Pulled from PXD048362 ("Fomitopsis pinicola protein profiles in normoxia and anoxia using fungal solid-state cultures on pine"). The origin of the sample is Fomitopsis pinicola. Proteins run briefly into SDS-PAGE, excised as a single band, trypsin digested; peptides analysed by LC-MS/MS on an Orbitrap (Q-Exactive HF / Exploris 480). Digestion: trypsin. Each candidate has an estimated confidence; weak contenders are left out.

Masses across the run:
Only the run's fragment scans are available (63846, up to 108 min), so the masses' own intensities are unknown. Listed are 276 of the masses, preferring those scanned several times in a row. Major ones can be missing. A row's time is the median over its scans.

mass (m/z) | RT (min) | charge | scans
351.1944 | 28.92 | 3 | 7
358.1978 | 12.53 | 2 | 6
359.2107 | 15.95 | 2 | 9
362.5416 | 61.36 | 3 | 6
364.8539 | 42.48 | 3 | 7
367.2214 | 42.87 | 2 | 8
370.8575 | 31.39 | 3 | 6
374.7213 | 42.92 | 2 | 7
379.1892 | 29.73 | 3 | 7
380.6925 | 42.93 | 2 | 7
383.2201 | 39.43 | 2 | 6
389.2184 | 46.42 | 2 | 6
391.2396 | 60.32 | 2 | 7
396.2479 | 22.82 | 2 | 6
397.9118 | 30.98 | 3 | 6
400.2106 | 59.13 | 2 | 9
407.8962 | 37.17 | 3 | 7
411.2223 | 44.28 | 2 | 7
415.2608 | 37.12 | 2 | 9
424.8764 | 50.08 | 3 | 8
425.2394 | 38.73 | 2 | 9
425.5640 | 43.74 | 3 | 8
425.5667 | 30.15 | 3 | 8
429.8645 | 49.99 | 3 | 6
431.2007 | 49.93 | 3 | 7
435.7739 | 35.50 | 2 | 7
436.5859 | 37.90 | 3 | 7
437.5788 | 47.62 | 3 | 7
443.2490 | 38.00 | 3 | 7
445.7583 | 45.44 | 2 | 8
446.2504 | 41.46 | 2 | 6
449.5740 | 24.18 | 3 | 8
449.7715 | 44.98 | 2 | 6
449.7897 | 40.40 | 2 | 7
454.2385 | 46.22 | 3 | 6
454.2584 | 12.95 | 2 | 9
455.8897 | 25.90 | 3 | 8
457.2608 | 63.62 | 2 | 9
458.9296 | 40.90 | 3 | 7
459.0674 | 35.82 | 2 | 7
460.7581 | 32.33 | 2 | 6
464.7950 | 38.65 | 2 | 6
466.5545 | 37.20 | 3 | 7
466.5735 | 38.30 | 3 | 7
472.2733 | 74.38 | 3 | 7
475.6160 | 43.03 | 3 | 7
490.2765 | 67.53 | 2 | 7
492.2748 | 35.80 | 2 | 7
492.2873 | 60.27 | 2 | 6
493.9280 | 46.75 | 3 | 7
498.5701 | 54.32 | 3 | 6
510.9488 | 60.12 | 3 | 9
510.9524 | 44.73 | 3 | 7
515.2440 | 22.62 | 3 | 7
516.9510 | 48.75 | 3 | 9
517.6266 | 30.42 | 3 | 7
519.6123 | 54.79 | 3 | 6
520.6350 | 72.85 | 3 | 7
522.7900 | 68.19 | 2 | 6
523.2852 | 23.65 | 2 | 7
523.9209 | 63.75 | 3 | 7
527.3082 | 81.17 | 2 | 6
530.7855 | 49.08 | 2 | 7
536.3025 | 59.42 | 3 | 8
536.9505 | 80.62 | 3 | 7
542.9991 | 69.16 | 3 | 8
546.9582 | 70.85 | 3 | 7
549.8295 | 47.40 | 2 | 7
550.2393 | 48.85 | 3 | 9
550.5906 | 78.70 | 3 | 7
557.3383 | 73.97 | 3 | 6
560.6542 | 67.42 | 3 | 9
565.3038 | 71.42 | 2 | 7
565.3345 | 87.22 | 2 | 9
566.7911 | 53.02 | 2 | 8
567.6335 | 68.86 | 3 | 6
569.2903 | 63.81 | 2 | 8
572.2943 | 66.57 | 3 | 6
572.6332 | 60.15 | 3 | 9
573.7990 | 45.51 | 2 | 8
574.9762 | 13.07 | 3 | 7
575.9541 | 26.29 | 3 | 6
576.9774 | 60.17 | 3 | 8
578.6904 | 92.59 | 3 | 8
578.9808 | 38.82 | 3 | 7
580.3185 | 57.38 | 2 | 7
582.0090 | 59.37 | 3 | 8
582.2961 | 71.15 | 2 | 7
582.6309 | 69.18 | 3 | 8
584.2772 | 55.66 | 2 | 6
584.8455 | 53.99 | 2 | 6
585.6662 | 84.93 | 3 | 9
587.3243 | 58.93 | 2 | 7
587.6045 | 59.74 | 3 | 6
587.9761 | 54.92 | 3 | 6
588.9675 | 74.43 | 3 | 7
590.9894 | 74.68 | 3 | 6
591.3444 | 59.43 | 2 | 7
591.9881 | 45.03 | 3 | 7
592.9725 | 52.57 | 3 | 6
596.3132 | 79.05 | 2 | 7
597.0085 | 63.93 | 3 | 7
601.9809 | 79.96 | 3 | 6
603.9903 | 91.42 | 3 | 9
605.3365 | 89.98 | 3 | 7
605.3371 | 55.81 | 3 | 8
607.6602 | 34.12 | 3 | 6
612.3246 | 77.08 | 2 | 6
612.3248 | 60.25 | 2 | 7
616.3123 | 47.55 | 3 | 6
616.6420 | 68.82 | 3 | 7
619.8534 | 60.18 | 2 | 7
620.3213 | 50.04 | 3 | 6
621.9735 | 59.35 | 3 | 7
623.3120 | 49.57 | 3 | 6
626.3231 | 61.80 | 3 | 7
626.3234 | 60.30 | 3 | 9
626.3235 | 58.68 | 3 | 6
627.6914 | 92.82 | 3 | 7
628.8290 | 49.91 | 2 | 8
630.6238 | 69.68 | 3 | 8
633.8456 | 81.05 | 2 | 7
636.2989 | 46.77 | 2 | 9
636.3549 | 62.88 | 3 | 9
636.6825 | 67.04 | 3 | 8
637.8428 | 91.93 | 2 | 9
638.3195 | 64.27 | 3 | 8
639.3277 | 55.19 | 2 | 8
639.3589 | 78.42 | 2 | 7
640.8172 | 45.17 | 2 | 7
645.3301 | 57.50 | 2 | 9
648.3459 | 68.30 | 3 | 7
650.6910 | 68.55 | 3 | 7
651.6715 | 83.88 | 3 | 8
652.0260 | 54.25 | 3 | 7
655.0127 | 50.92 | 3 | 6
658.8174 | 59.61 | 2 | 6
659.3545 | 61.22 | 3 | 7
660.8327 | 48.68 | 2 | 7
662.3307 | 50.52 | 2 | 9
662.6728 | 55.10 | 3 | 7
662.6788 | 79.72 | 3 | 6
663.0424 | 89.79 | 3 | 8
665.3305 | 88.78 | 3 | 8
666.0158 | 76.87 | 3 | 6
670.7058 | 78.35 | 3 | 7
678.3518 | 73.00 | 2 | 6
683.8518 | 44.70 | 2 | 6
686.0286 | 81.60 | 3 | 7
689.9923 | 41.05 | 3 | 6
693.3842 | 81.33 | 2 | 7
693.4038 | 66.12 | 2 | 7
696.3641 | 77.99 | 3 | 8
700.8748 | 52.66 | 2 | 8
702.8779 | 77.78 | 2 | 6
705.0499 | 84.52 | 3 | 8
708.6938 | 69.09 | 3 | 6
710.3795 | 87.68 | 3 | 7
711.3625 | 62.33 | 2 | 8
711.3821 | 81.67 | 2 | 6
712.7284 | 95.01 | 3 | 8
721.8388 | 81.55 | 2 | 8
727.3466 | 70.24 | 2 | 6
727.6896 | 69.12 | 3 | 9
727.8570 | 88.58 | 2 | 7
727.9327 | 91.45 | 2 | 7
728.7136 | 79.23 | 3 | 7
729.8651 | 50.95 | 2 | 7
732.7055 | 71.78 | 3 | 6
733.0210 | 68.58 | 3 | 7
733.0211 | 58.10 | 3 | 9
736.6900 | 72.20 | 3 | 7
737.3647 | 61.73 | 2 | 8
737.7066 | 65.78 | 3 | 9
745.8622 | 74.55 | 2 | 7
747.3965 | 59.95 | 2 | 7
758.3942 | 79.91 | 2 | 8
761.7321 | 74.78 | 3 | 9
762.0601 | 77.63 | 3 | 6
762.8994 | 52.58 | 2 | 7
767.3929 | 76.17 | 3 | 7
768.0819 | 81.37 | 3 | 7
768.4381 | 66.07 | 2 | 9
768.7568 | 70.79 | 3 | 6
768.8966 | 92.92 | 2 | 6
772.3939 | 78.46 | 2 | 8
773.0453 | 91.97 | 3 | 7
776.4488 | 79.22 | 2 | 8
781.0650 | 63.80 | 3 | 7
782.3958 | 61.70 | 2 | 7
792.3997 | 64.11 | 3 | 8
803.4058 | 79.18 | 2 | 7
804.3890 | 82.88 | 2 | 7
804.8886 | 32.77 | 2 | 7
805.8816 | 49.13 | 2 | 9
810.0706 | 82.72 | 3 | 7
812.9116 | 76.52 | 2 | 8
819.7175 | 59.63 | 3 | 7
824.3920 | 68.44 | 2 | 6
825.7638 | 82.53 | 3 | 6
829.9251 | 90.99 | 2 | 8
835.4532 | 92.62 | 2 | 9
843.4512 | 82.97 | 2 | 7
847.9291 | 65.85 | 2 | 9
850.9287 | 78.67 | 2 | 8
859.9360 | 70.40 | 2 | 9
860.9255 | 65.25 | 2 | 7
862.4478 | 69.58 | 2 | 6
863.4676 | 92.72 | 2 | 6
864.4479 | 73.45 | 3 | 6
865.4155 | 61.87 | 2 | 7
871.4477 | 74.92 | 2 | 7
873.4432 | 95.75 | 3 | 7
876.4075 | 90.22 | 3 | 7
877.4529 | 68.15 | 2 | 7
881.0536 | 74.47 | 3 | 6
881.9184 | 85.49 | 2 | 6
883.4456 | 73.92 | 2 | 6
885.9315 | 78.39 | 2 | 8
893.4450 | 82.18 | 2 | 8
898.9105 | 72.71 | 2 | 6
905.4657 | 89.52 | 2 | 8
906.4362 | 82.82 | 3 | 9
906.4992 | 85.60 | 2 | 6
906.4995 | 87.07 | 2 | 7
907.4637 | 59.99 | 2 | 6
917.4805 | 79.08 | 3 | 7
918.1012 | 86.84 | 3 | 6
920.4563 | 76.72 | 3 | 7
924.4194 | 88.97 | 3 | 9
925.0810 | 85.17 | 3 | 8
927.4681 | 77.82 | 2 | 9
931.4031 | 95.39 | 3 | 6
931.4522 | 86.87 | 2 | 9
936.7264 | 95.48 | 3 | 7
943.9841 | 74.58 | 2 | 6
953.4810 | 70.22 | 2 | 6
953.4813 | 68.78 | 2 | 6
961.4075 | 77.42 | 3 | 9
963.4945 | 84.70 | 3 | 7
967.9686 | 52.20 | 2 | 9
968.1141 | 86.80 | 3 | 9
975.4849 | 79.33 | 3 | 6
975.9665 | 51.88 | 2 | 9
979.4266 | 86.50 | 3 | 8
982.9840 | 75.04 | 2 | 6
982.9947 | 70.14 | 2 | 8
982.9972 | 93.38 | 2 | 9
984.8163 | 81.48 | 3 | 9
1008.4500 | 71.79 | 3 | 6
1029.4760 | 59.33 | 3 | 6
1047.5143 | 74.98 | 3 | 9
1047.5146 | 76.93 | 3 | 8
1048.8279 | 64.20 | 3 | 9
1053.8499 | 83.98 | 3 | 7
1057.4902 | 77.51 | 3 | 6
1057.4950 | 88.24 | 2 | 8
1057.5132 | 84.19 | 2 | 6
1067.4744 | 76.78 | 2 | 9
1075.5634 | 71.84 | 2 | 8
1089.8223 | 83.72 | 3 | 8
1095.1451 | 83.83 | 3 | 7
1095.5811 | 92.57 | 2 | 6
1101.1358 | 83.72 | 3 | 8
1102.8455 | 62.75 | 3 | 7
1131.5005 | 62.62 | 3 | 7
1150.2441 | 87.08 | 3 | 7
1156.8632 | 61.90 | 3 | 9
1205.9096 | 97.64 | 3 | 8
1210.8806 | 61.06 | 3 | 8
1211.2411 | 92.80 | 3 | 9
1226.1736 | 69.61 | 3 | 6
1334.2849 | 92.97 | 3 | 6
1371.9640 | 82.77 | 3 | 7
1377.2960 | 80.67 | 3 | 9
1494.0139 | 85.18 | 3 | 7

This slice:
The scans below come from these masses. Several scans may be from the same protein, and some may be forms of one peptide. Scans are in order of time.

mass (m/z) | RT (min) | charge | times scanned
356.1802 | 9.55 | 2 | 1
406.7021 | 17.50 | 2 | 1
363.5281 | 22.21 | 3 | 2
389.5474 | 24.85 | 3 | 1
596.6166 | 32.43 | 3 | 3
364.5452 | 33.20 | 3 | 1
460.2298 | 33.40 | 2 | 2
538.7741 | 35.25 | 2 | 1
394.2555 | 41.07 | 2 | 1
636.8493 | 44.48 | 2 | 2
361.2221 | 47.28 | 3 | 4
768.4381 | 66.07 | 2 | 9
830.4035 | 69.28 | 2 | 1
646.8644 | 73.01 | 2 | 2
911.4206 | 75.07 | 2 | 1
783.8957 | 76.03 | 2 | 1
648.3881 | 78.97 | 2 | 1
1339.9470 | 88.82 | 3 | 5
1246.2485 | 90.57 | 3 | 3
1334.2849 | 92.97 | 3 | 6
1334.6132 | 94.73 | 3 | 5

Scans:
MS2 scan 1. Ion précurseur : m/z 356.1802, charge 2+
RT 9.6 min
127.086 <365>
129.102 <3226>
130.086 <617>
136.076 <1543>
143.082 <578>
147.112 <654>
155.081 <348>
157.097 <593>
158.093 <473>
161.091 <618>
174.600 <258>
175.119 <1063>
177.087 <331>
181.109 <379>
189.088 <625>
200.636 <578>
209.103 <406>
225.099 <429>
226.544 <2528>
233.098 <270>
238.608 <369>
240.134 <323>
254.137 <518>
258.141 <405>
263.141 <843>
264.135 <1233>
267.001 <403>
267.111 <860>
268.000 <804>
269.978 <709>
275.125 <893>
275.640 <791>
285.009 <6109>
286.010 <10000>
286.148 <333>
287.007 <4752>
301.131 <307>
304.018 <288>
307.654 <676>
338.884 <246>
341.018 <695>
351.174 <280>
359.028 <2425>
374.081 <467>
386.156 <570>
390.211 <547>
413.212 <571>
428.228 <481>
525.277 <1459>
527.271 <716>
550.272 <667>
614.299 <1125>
Proposed peptide: unknown

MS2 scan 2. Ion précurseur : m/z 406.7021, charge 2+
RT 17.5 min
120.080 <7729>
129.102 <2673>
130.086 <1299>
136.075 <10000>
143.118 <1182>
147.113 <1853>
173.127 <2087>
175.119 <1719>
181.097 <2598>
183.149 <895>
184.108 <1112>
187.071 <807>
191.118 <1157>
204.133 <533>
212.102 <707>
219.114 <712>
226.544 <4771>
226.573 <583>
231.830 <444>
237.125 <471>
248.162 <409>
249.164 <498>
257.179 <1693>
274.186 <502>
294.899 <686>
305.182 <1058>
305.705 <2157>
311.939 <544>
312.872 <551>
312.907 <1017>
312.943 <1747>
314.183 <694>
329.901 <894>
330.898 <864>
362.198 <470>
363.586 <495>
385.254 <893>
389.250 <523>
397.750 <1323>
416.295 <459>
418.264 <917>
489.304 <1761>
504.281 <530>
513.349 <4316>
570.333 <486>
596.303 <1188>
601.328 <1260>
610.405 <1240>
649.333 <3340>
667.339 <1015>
Proposed peptide: YC[Carbamidomethyl]ALGTK, 99%
Assigned peaks: 129.102 [y1-H2O+]; 130.086 [y1-NH3+]; 136.075 [imm(Y)]; 147.113 [y1+]; 248.162 [y2+]; 305.182 [y3+]; 418.264 [y4+]; 489.304 [y5+]; 649.333 [y6+]

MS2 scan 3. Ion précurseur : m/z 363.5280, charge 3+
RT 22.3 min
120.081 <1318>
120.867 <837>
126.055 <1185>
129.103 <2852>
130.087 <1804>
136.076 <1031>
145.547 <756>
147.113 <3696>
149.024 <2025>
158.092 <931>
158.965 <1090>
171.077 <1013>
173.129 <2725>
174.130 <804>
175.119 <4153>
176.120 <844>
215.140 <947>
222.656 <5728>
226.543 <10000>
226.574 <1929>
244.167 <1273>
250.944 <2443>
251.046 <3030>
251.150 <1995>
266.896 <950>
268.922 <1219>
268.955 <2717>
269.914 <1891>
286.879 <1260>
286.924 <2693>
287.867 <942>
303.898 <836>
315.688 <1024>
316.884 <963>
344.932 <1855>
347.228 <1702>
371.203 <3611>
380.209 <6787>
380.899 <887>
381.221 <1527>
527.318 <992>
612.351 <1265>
Proposed peptide: unassigned

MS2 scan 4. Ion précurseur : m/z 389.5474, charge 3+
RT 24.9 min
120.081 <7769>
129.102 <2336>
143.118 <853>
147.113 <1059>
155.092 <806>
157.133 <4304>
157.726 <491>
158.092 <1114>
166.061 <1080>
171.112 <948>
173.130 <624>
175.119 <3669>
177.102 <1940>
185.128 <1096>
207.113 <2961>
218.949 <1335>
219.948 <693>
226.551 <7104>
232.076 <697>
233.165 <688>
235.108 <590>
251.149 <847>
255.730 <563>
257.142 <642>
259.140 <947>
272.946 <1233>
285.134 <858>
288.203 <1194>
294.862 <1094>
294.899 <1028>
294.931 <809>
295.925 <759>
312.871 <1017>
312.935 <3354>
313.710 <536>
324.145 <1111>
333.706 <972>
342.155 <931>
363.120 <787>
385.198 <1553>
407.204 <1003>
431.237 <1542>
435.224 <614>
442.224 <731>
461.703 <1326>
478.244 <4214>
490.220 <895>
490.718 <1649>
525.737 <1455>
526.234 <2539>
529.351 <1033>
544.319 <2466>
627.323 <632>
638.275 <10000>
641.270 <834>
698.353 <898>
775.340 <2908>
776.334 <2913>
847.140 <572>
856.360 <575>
Proposed peptide: LGLGQASHDIR, 90%
Assigned peaks: 143.118 [a2+]; 158.092 [y1-NH3+]; 171.112 [b2+]; 175.119 [y1+]; 288.203 [y2+]; 442.224 [y8++]; 627.323 [y5+]; 698.353 [y6+]
Likely interfering peptide: LAGFHC[Carbamidomethyl]AMTR, 3+, precursor 388.52. Ions: 185.128 [b2+]; 407.204 [y3+]; 478.244 [y4+]; 638.275 [y5+]; 775.340 [y6+]

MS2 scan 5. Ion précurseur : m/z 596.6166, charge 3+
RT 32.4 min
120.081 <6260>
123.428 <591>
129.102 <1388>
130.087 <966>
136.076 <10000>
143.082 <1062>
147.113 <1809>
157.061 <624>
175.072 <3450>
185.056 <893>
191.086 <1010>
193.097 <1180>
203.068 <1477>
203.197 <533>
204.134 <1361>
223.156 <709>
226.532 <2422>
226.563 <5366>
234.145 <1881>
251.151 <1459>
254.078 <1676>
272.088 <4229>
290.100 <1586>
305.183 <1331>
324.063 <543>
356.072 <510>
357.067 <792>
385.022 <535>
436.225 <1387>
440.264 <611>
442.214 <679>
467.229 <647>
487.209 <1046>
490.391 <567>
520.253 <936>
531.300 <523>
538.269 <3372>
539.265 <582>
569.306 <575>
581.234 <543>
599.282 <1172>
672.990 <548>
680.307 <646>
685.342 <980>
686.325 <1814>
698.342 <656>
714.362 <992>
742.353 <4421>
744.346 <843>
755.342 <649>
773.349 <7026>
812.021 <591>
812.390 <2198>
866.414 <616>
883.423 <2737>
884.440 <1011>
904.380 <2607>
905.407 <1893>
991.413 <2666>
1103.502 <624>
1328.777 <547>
Proposed peptide: HLDTAFGYANEEHVGK, 99%
Assigned peaks: 120.081 [imm(F)]; 129.102 [y1-H2O+]; 130.087 [y1-NH3+]; 136.076 [imm(Y)]; 147.113 [y1+]; 204.134 [y2+]; 223.156 [a2+]; 251.151 [b2+]; 440.264 [y4+]; 442.214 [y8++]; 467.229 [b4+]; 520.253 [b5-H2O+]; 538.269 [b5+]; 569.306 [y5+]; 685.342 [b6+]; 698.342 [y6+]; 714.362 [a7+]; 742.353 [b7+]; 812.390 [y7+]; 866.414 [y8-NH3+]; 883.423 [y8+]; 905.407 [b8+]; 1103.502 [y10+]
Likely interfering peptide: DSSMSSYMASK, 2+, precursor 597.24. Ions: 203.068 [b2+]; 234.145 [y2+]; 290.100 [b3+]; 305.183 [y3+]; 436.225 [y4+]; 773.349 [y7+]

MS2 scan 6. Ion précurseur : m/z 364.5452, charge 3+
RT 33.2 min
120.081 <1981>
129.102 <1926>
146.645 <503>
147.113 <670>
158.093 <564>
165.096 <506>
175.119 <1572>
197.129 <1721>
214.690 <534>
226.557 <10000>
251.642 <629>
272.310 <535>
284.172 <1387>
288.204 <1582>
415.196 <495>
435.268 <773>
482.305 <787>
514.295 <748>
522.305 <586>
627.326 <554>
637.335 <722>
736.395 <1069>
Proposed peptide: LNKVDSFLR, 99%
Assigned peaks: 120.081 [imm(F)]; 158.093 [y1-NH3+]; 175.119 [y1+]; 288.204 [y2+]; 435.268 [y3+]; 522.305 [y4+]; 637.335 [y5+]; 736.395 [y6+]

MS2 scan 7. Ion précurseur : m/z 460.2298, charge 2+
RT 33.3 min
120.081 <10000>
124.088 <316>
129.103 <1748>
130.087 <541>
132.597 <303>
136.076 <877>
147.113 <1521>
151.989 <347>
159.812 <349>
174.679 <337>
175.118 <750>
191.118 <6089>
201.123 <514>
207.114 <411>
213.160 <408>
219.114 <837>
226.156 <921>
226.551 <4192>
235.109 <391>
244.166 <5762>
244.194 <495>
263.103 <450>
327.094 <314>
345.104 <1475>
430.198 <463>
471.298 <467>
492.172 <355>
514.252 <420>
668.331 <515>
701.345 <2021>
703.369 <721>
Proposed peptide: AFDDNIPK, 98%
Assigned peaks: 120.081 [imm(F)]; 129.103 [y1-H2O+]; 130.087 [y1-NH3+]; 147.113 [y1+]; 191.118 [a2+]; 219.114 [b2+]; 226.156 [y2-H2O+]; 235.109 [int FD-CO]; 244.166 [y2+]; 263.103 [int FD]; 345.104 [int DDN]; 471.298 [y4+]; 492.172 [int FDDN]; 701.345 [y6+]

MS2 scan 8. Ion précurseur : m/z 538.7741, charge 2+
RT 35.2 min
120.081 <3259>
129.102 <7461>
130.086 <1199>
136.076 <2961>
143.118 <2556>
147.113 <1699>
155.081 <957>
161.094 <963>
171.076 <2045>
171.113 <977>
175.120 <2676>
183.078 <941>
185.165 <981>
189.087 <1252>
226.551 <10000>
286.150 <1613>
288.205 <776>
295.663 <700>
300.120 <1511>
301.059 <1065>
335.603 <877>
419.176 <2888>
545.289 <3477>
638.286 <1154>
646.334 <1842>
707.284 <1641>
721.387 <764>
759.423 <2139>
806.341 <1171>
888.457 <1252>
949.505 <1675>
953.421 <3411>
Proposed peptide: STELTPC[Carbamidomethyl]LR, 99%
Assigned peaks: 161.094 [a2+]; 171.076 [b2-H2O+]; 175.120 [y1+]; 189.087 [b2+]; 288.205 [y2+]; 300.120 [b3-H2O+]; 545.289 [y4+]; 646.334 [y5+]; 759.423 [y6+]; 888.457 [y7+]

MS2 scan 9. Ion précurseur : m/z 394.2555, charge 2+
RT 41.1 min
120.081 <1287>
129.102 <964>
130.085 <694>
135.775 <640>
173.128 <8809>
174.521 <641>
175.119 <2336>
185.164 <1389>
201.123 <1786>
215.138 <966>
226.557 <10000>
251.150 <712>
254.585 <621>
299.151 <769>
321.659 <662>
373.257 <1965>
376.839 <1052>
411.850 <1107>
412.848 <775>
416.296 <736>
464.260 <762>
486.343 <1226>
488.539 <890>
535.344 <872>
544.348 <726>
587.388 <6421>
Proposed peptide: SLTLVVR, 75%
Assigned peaks: 173.128 [a2+]; 175.119 [y1+]; 201.123 [b2+]; 215.138 [int LT]; 373.257 [y3+]; 486.343 [y4+]; 587.388 [y5+]

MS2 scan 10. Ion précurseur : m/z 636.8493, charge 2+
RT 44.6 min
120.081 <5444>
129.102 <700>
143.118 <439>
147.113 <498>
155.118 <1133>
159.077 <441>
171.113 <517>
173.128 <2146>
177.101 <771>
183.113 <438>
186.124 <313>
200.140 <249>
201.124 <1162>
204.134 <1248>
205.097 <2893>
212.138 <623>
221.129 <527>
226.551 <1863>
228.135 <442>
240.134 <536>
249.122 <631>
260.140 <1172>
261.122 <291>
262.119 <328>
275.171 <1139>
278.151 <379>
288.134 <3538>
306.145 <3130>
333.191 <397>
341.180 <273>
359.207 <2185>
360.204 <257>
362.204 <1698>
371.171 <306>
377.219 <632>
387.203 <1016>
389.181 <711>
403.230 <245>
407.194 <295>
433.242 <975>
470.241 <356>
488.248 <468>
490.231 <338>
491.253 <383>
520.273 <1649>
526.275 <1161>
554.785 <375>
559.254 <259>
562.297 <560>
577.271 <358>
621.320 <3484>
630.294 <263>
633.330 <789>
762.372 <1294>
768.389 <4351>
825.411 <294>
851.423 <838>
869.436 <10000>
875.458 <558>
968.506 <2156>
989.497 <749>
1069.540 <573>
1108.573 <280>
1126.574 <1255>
Proposed peptide: AVINLEAAGTTGR, 90%
Assigned peaks: 143.118 [a2+]; 171.113 [b2+]; 333.191 [y3+]; 491.253 [y5+]; 562.297 [y6+]; 633.330 [y7+]; 762.372 [y8+]; 875.458 [y9+]; 989.497 [y10+]

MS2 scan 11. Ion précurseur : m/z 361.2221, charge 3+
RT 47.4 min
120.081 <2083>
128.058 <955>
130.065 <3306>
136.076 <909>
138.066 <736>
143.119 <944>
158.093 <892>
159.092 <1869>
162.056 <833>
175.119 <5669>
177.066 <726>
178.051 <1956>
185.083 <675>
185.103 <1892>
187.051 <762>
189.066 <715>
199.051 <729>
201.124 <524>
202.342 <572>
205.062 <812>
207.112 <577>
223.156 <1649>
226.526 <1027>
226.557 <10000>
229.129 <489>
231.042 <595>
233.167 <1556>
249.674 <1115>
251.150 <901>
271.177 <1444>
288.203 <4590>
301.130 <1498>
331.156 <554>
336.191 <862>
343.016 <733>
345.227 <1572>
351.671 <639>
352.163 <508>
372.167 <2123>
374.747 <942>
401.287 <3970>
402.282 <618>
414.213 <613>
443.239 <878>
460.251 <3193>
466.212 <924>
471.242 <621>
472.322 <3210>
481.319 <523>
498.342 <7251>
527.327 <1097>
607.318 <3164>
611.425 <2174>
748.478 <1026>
Proposed peptide: VAYHIPIIR, 99%
Assigned peaks: 136.076 [imm(Y)]; 143.119 [a2+]; 158.093 [y1-NH3+]; 175.119 [y1+]; 249.674 [y4++]; 271.177 [y2-NH3+]; 288.203 [y2+]; 372.167 [int AYH]; 374.747 [y6++]; 401.287 [y3+]; 414.213 [int YHI]; 443.239 [a4+]; 471.242 [b4+]; 481.319 [y4-NH3+]; 498.342 [y4+]; 611.425 [y5+]; 748.478 [y6+]

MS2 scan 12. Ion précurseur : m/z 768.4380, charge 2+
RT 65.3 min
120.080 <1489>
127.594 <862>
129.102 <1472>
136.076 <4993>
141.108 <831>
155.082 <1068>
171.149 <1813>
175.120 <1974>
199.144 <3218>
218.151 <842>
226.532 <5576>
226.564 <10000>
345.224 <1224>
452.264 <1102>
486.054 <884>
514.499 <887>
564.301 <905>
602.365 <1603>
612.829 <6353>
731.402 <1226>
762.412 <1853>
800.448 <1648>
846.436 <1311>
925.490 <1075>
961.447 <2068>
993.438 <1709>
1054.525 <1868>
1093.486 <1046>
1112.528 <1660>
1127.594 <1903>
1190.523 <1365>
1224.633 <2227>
Proposed peptide: unknown
Several fragments fit a peptide of similar m/z: YRVETLYEGPMDDESAVGIR, 3+, precursor 767.37. Ions: 175.120 [y1+]; 345.224 [y3+]; 602.365 [y6+]; 731.402 [y7+]; 762.412 [b6+]; 846.436 [y8+]; 1054.525 [b8+]

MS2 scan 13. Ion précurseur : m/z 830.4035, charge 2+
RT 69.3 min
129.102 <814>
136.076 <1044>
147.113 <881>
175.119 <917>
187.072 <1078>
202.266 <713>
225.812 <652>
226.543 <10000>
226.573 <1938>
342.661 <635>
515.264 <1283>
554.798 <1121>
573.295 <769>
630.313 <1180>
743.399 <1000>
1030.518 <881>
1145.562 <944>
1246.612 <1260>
Proposed peptide: DAVQTDWTLGPSVDR, 99%
Assigned peaks: 175.119 [y1+]; 187.072 [b2+]; 573.295 [y5+]; 630.313 [y6+]; 743.399 [y7+]; 1030.518 [y9+]; 1145.562 [y10+]; 1246.612 [y11+]

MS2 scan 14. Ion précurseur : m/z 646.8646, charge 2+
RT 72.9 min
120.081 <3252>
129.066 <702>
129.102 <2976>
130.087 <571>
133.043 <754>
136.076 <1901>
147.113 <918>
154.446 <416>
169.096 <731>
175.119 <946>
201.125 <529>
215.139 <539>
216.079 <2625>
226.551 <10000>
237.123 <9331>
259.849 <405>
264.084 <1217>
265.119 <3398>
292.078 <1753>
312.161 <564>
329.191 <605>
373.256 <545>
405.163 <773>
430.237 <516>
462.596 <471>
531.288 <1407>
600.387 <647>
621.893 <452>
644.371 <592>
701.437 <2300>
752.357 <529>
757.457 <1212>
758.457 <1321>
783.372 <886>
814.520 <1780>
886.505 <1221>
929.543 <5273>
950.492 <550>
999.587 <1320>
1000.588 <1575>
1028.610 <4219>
Proposed peptide: TYVDLTNIVVR, 99%
Assigned peaks: 136.076 [imm(Y)]; 175.119 [y1+]; 215.139 [int LT]; 237.123 [a2+]; 265.119 [b2+]; 373.256 [y3+]; 600.387 [y5+]; 701.437 [y6+]; 814.520 [y7+]; 929.543 [y8+]; 1028.610 [y9+]
Likely interfering peptide: C[Carbamidomethyl]MLELLTTPGR, 2+, precursor 645.83. Ions: 292.078 [b2+]; 329.191 [y3+]; 405.163 [b3+]; 531.288 [y5+]; 644.371 [y6+]; 757.457 [y7+]; 886.505 [y8+]; 999.587 [y9+]

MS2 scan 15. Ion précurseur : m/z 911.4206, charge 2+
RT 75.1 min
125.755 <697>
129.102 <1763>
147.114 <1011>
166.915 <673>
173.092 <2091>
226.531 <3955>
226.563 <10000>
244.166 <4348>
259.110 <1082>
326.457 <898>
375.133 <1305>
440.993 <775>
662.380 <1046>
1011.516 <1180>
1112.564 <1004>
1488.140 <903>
Proposed peptide: TAMQDYTFSDGTFIPK, 90%
Assigned peaks: 129.102 [y1-H2O+]; 147.114 [y1+]; 173.092 [b2+]; 244.166 [y2+]; 375.133 [int MQD]; 1011.516 [y9+]; 1112.564 [y10+]

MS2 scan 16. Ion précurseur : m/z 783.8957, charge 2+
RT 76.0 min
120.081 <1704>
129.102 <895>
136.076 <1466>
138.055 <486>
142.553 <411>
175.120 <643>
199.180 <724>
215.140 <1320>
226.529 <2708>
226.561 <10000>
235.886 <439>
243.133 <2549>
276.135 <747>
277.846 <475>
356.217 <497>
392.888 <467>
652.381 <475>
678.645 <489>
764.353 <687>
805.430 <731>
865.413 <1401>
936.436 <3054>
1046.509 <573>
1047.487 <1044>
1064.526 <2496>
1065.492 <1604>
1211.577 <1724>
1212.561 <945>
Proposed peptide: ELLFQATSEEMIR, 99%
Assigned peaks: 120.081 [imm(F)]; 175.120 [y1+]; 215.140 [a2+]; 243.133 [b2+]; 356.217 [b3+]; 764.353 [y6+]; 865.413 [y7+]; 936.436 [y8+]; 1046.509 [y9-H2O+]; 1047.487 [y9-NH3+]; 1211.577 [y10+]

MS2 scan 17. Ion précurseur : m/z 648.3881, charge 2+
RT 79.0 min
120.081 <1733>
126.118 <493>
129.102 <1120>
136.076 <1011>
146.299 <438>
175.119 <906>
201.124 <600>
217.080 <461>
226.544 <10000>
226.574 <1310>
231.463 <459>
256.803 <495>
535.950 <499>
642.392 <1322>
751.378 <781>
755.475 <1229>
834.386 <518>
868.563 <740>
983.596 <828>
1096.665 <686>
Proposed peptide: QALDIIAPVLSR, 99%
Assigned peaks: 175.119 [y1+]; 642.392 [y6+]; 755.475 [y7+]; 868.563 [y8+]; 983.596 [y9+]; 1096.665 [y10+]

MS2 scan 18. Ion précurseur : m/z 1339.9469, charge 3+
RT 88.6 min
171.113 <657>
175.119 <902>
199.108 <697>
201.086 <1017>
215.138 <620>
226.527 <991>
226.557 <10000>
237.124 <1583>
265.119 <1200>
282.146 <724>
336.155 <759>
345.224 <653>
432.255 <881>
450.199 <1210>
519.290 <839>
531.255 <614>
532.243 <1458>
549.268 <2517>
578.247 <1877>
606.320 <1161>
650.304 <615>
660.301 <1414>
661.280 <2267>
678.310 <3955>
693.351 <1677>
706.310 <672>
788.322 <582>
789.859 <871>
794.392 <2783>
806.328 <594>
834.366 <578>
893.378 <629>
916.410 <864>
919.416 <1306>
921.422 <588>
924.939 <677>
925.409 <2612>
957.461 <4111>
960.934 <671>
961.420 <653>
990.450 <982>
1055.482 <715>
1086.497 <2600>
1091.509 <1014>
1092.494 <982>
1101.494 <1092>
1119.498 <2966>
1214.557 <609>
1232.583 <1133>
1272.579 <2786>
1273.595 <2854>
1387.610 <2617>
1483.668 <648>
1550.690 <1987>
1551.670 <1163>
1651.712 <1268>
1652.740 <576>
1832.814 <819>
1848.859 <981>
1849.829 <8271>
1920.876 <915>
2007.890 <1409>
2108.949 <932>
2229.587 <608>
Proposed peptide: TYANVEPTSGASGM[Oxidation]TLAEITSAPTTYN[Deamidated]WEYTSSSSGLR, 98%
Assigned peaks: 171.113 [int GL]; 175.119 [y1+]; 199.108 [int PT]; 201.086 [int AE]; 215.138 [int TL]; 237.124 [a2+]; 265.119 [b2+]; 336.155 [b3+]; 345.224 [y3+]; 432.255 [y4+]; 450.199 [b4+]; 519.290 [y5+]; 531.255 [b5-H2O+]; 532.243 [b5-NH3+]; 549.268 [b5+]; 578.247 [int PTTYN[Deamidated]]; 606.320 [y6+]; 660.301 [b6-H2O+]; 661.280 [b6-NH3+]; 678.310 [b6+]; 693.351 [y7+]; 794.392 [y8+]; 916.410 [y16-H2O++]; 925.409 [y16++]; 957.461 [y9+]; 960.934 [y17++]; 1086.497 [y10+]; 1091.509 [b11+]; 1272.579 [y11+]; 1387.610 [y12+]; 1550.690 [y13+]; 1651.712 [y14+]; 1832.814 [y16-NH3+]; 1849.829 [y16+]; 1920.876 [y17+]; 2007.890 [y18+]; 2108.949 [y19+]

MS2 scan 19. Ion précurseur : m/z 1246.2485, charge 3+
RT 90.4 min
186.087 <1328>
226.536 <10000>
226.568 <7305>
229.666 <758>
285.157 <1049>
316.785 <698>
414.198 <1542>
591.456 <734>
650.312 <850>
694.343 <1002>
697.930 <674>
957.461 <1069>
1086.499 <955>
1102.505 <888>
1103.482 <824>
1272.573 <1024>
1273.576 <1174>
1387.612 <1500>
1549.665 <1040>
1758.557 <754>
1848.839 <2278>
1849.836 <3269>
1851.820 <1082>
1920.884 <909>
Relative to scan 18, this peptide measures about 281.10 Da lighter. Recurring here: scan 18's y9+, y10+ and y11+.
Proposed peptide: ANVEPTSGASGMTLAEITSAPTTYNWEYTSSSSGLR, 90%
Assigned peaks: 186.087 [b2+]; 285.157 [b3+]; 414.198 [b4+]; 957.461 [y9+]; 1086.499 [y10+]; 1102.505 [b12+]; 1272.573 [y11+]; 1273.576 [y11+ isotope]; 1549.665 [y13+]; 1848.839 [y16+]; 1849.836 [y16+ isotope]

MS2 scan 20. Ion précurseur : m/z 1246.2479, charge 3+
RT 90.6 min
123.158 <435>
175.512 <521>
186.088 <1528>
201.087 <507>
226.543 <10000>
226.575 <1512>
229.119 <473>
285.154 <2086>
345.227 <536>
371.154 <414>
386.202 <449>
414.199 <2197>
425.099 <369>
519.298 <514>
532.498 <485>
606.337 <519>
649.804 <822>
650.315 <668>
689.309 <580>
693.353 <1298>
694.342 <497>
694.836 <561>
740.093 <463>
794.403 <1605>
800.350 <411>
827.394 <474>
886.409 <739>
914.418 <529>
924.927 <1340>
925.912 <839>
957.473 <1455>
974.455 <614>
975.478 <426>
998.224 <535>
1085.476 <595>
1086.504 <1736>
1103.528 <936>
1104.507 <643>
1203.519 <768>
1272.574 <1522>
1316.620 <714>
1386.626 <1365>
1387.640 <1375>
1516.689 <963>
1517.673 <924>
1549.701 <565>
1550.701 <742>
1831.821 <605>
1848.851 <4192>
The same precursor as scan 19 and at about the same time. Recurring here: that scan's b2+, b3+, b4+, y9+, y10+, y11+ and y16+.
Proposed peptide: ANVEPTSGASGMTLAEITSAPTTYNWEYTSSSSGLR, 99%
Assigned peaks: 186.088 [b2+]; 201.087 [int AE]; 229.119 [int VE]; 285.154 [b3+]; 345.227 [y3+]; 386.202 [a4+]; 414.199 [b4+]; 519.298 [y5+]; 693.353 [y7+]; 794.403 [y8+]; 827.394 [b9+]; 914.418 [b10+]; 924.927 [y16++]; 957.473 [y9+]; 1085.476 [b12-NH3+]; 1086.504 [y10+]; 1203.519 [b13+]; 1272.574 [y11+]; 1316.620 [b14+]; 1386.626 [y12+]; 1387.640 [b15+]; 1516.689 [b16+]; 1549.701 [y13+]; 1550.701 [y13+ isotope]; 1831.821 [y16-NH3+]; 1848.851 [y16+]

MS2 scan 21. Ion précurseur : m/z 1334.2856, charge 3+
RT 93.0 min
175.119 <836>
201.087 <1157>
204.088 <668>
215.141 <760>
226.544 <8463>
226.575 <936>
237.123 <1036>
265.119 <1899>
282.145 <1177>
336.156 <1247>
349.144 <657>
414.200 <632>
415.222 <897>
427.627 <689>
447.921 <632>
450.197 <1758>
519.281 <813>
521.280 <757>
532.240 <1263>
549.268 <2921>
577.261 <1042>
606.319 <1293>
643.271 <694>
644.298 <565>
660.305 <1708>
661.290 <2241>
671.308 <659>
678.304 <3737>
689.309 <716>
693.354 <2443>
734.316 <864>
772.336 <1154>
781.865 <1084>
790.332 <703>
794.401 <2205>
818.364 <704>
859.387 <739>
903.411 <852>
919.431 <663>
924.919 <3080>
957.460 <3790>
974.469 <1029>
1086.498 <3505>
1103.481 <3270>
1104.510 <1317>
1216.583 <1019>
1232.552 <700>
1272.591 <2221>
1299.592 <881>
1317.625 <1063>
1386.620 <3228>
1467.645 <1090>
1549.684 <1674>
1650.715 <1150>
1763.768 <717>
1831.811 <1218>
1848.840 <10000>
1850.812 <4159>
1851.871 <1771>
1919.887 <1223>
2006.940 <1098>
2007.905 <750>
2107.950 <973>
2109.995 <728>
Relative to scan 19, this peptide measures about 264.11 Da heavier. The peaks in common include that scan's y9+, y10+, y11+, y13+ and y16+. Shifted by that mass: that scan's b2+ to 450.197 (b4+ here), b3+ to 549.268 (b5+ here), b4+ to 678.304 (b6+ here).
Proposed peptide: TYANVEPTSGASGMTLAEITSAPTTYNWEYTSSSSGLR, 99%
Assigned peaks: 175.119 [y1+]; 201.087 [int AE]; 215.141 [int TL]; 237.123 [a2+]; 265.119 [b2+]; 336.156 [b3+]; 414.200 [int ANVE]; 415.222 [y4-NH3+]; 450.197 [b4+]; 519.281 [y5+]; 532.240 [b5-NH3+]; 549.268 [b5+]; 577.261 [int PTTYN]; 606.319 [y6+]; 660.305 [b6-H2O+]; 661.290 [b6-NH3+]; 678.304 [b6+]; 693.354 [y7+]; 794.401 [y8+]; 859.387 [b8-NH3+]; 924.919 [y16++]; 957.460 [y9+]; 1086.498 [y10+]; 1272.591 [y11+]; 1386.620 [y12+]; 1467.645 [b15+]; 1549.684 [y13+]; 1650.715 [y14+]; 1763.768 [b18-NH3+]; 1831.811 [y16-NH3+]; 1848.840 [y16+]; 1919.887 [y17+]; 2006.940 [y18+]; 2107.950 [y19+]

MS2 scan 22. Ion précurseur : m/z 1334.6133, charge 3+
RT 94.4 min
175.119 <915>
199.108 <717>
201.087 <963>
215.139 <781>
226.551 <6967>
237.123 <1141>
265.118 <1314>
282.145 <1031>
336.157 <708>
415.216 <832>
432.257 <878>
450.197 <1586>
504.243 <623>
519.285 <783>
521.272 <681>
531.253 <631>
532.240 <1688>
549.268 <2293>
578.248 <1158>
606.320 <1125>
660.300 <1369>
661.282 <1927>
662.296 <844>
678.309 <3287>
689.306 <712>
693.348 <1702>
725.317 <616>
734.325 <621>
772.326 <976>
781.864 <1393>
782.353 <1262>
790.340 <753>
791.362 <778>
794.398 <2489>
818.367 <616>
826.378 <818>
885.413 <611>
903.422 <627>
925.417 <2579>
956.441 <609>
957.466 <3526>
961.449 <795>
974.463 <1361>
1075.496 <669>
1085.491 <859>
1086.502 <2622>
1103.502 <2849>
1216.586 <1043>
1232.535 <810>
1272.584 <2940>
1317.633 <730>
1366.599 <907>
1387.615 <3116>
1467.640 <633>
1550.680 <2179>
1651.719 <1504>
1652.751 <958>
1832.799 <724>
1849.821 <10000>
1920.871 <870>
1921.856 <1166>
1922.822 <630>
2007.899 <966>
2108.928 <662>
Relative to scan 21, the neutral mass is about 0.98 Da heavier. Recurring here: that scan's y1+, y5+, y6+, y7+, y8+, y9+, y10+ and y11+. Moved by the same mass, divided by the ion's charge: that scan's y12+ to 1387.615, y13+ to 1550.680, y14+ to 1651.719, y16+ to 1849.821, y16++ to 925.417.
Proposed peptide: TYANVEPTSGASGMTLAEITSAPTTYN[Deamidated]WEYTSSSSGLR, 99%
Assigned peaks: 175.119 [y1+]; 199.108 [int PT]; 201.087 [int AE]; 215.139 [int TL]; 237.123 [a2+]; 265.118 [b2+]; 336.157 [b3+]; 415.216 [int TLAE]; 432.257 [y4+]; 450.197 [b4+]; 519.285 [y5+]; 521.272 [a5+]; 531.253 [b5-H2O+]; 532.240 [b5-NH3+]; 549.268 [b5+]; 578.248 [int PTTYN[Deamidated]]; 606.320 [y6+]; 660.300 [b6-H2O+]; 661.282 [b6-NH3+]; 678.309 [b6+]; 693.348 [y7+]; 794.398 [y8+]; 826.378 [y14++]; 925.417 [y16++]; 957.466 [y9+]; 1086.502 [y10+]; 1272.584 [y11+]; 1366.599 [b14+]; 1387.615 [y12+]; 1467.640 [b15+]; 1550.680 [y13+]; 1651.719 [y14+]; 1832.799 [y16-NH3+]; 1849.821 [y16+]; 1920.871 [y17+]; 2007.899 [y18+]; 2108.928 [y19+]

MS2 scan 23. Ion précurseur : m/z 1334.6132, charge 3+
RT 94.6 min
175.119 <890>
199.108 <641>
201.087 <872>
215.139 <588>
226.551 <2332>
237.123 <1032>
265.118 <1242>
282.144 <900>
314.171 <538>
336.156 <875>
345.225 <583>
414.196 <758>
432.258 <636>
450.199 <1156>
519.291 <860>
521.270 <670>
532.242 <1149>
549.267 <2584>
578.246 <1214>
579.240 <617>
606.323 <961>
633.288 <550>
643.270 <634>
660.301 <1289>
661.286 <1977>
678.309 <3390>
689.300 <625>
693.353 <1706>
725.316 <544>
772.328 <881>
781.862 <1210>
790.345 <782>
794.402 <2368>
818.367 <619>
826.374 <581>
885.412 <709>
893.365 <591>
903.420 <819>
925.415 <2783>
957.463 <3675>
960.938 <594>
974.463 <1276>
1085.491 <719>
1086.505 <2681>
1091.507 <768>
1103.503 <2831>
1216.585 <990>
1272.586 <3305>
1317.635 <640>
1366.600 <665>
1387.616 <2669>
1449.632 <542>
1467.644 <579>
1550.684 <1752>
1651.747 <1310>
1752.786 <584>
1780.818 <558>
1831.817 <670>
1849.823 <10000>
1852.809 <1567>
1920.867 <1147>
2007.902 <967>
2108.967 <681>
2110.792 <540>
The same precursor as scan 22 and at about the same time. Shared peaks include scan 22's y12+, y13+, y14++, y16+, y16++, y17+, y18+ and y19+.
Proposed peptide: TYANVEPTSGASGMTLAEITSAPTTYN[Deamidated]WEYTSSSSGLR, 99%
Assigned peaks: 175.119 [y1+]; 199.108 [int PT]; 201.087 [int AE]; 215.139 [int TL]; 237.123 [a2+]; 265.118 [b2+]; 314.171 [int LAE]; 336.156 [b3+]; 345.225 [y3+]; 414.196 [int ANVE]; 432.258 [y4+]; 450.199 [b4+]; 519.291 [y5+]; 521.270 [a5+]; 532.242 [b5-NH3+]; 549.267 [b5+]; 578.246 [int PTTYN[Deamidated]]; 606.323 [y6+]; 660.301 [b6-H2O+]; 661.286 [b6-NH3+]; 678.309 [b6+]; 693.353 [y7+]; 794.402 [y8+]; 826.374 [y14++]; 925.415 [y16++]; 957.463 [y9+]; 960.938 [y17++]; 1086.505 [y10+]; 1091.507 [b11+]; 1272.586 [y11+]; 1366.600 [b14+]; 1387.616 [y12+]; 1449.632 [b15-H2O+]; 1467.644 [b15+]; 1550.684 [y13+]; 1651.747 [b17+]; 1752.786 [y15+]; 1780.818 [b18+]; 1831.817 [y16-H2O+]; 1849.823 [y16+]; 1920.867 [y17+]; 2007.902 [y18+]; 2108.967 [y19+]

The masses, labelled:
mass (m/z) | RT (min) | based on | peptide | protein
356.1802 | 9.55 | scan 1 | not assigned | -
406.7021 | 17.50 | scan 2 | YC[Carbamidomethyl]ALGTK | Cytochrome P450 (S8EBB4)
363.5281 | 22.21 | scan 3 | not assigned | -
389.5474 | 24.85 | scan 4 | LGLGQASHDIR | Non-specific serine/threonine protein kinase (S8EFI8)
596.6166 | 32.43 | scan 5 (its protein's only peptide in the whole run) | HLDTAFGYANEEHVGK | Aldo/keto reductase (A0A165QP00) (rests on one peptide)
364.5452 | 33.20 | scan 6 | LNKVDSFLR | Cytochrome P450 (S8EBB4)
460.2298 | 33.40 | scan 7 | AFDDNIPK | Cytochrome P450 (S8EBB4)
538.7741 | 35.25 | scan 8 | STELTPC[Carbamidomethyl]LR | Beta-xylosidase C-terminal Concanavalin A-like domain-containing protein (S8EK48)
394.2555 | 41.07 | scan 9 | SLTLVVR (uncertain) | Peptide hydrolase (S8E916), if the peptide is right
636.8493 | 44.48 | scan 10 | AVINLEAAGTTGR | Peptide hydrolase (S8E916)
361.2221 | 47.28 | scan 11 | VAYHIPIIR | Cytochrome P450 (S8EBB4)
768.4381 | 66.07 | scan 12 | not assigned | -
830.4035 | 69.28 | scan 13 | DAVQTDWTLGPSVDR | Cytochrome P450 (S8EBB4)
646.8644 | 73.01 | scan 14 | TYVDLTNIVVR | Peptide hydrolase (S8E916)
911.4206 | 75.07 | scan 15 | TAMQDYTFSDGTFIPK | Cytochrome P450 (S8EBB4)
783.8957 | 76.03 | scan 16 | ELLFQATSEEMIR | Peptide hydrolase (S8E916)
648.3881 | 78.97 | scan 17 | QALDIIAPVLSR | Non-specific serine/threonine protein kinase (S8EFI8)
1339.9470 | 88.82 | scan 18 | TYANVEPTSGASGM[Oxidation]TLAEITSAPTTYN[Deamidated]WEYTSSSSGLR | Glycoside hydrolase family 12 protein (S8DMD1)
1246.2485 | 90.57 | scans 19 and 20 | ANVEPTSGASGMTLAEITSAPTTYNWEYTSSSSGLR | Glycoside hydrolase family 12 protein (S8DMD1)
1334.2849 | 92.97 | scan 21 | TYANVEPTSGASGMTLAEITSAPTTYNWEYTSSSSGLR | Glycoside hydrolase family 12 protein (S8DMD1)
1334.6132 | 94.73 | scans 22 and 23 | TYANVEPTSGASGMTLAEITSAPTTYN[Deamidated]WEYTSSSSGLR | Glycoside hydrolase family 12 protein (S8DMD1)

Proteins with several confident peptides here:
- Scans 2, 6, 7, 11, 13 and 15: 6 peptides of Cytochrome P450 (FOMPIDRAFT_1118911, S8EBB4, Fomitopsis schrenkii). These scans cover residues 82-105, 126-133, 316-324, 329-335 and 340-355 of its 472 residues.
- Scans 4 and 17: 2 peptides of Non-specific serine/threonine protein kinase (FOMPIDRAFT_150002, S8EFI8, Fomitopsis schrenkii). These scans cover residues 1743-1754 and 1815-1825 of its 3559 residues.
- Scans 10, 14 and 16: 3 peptides of Peptide hydrolase (FOMPIDRAFT_1060019, S8E916, Fomitopsis schrenkii). These scans cover residues 134-144 and 231-256 of its 860 residues. Scan 9 may belong here too.
- Scans 18, 19, 20, 21, 22 and 23: 2 peptides of Glycoside hydrolase family 12 protein (FOMPIDRAFT_117399, S8DMD1, Fomitopsis schrenkii). These scans cover residues 79-116 of its 244 residues.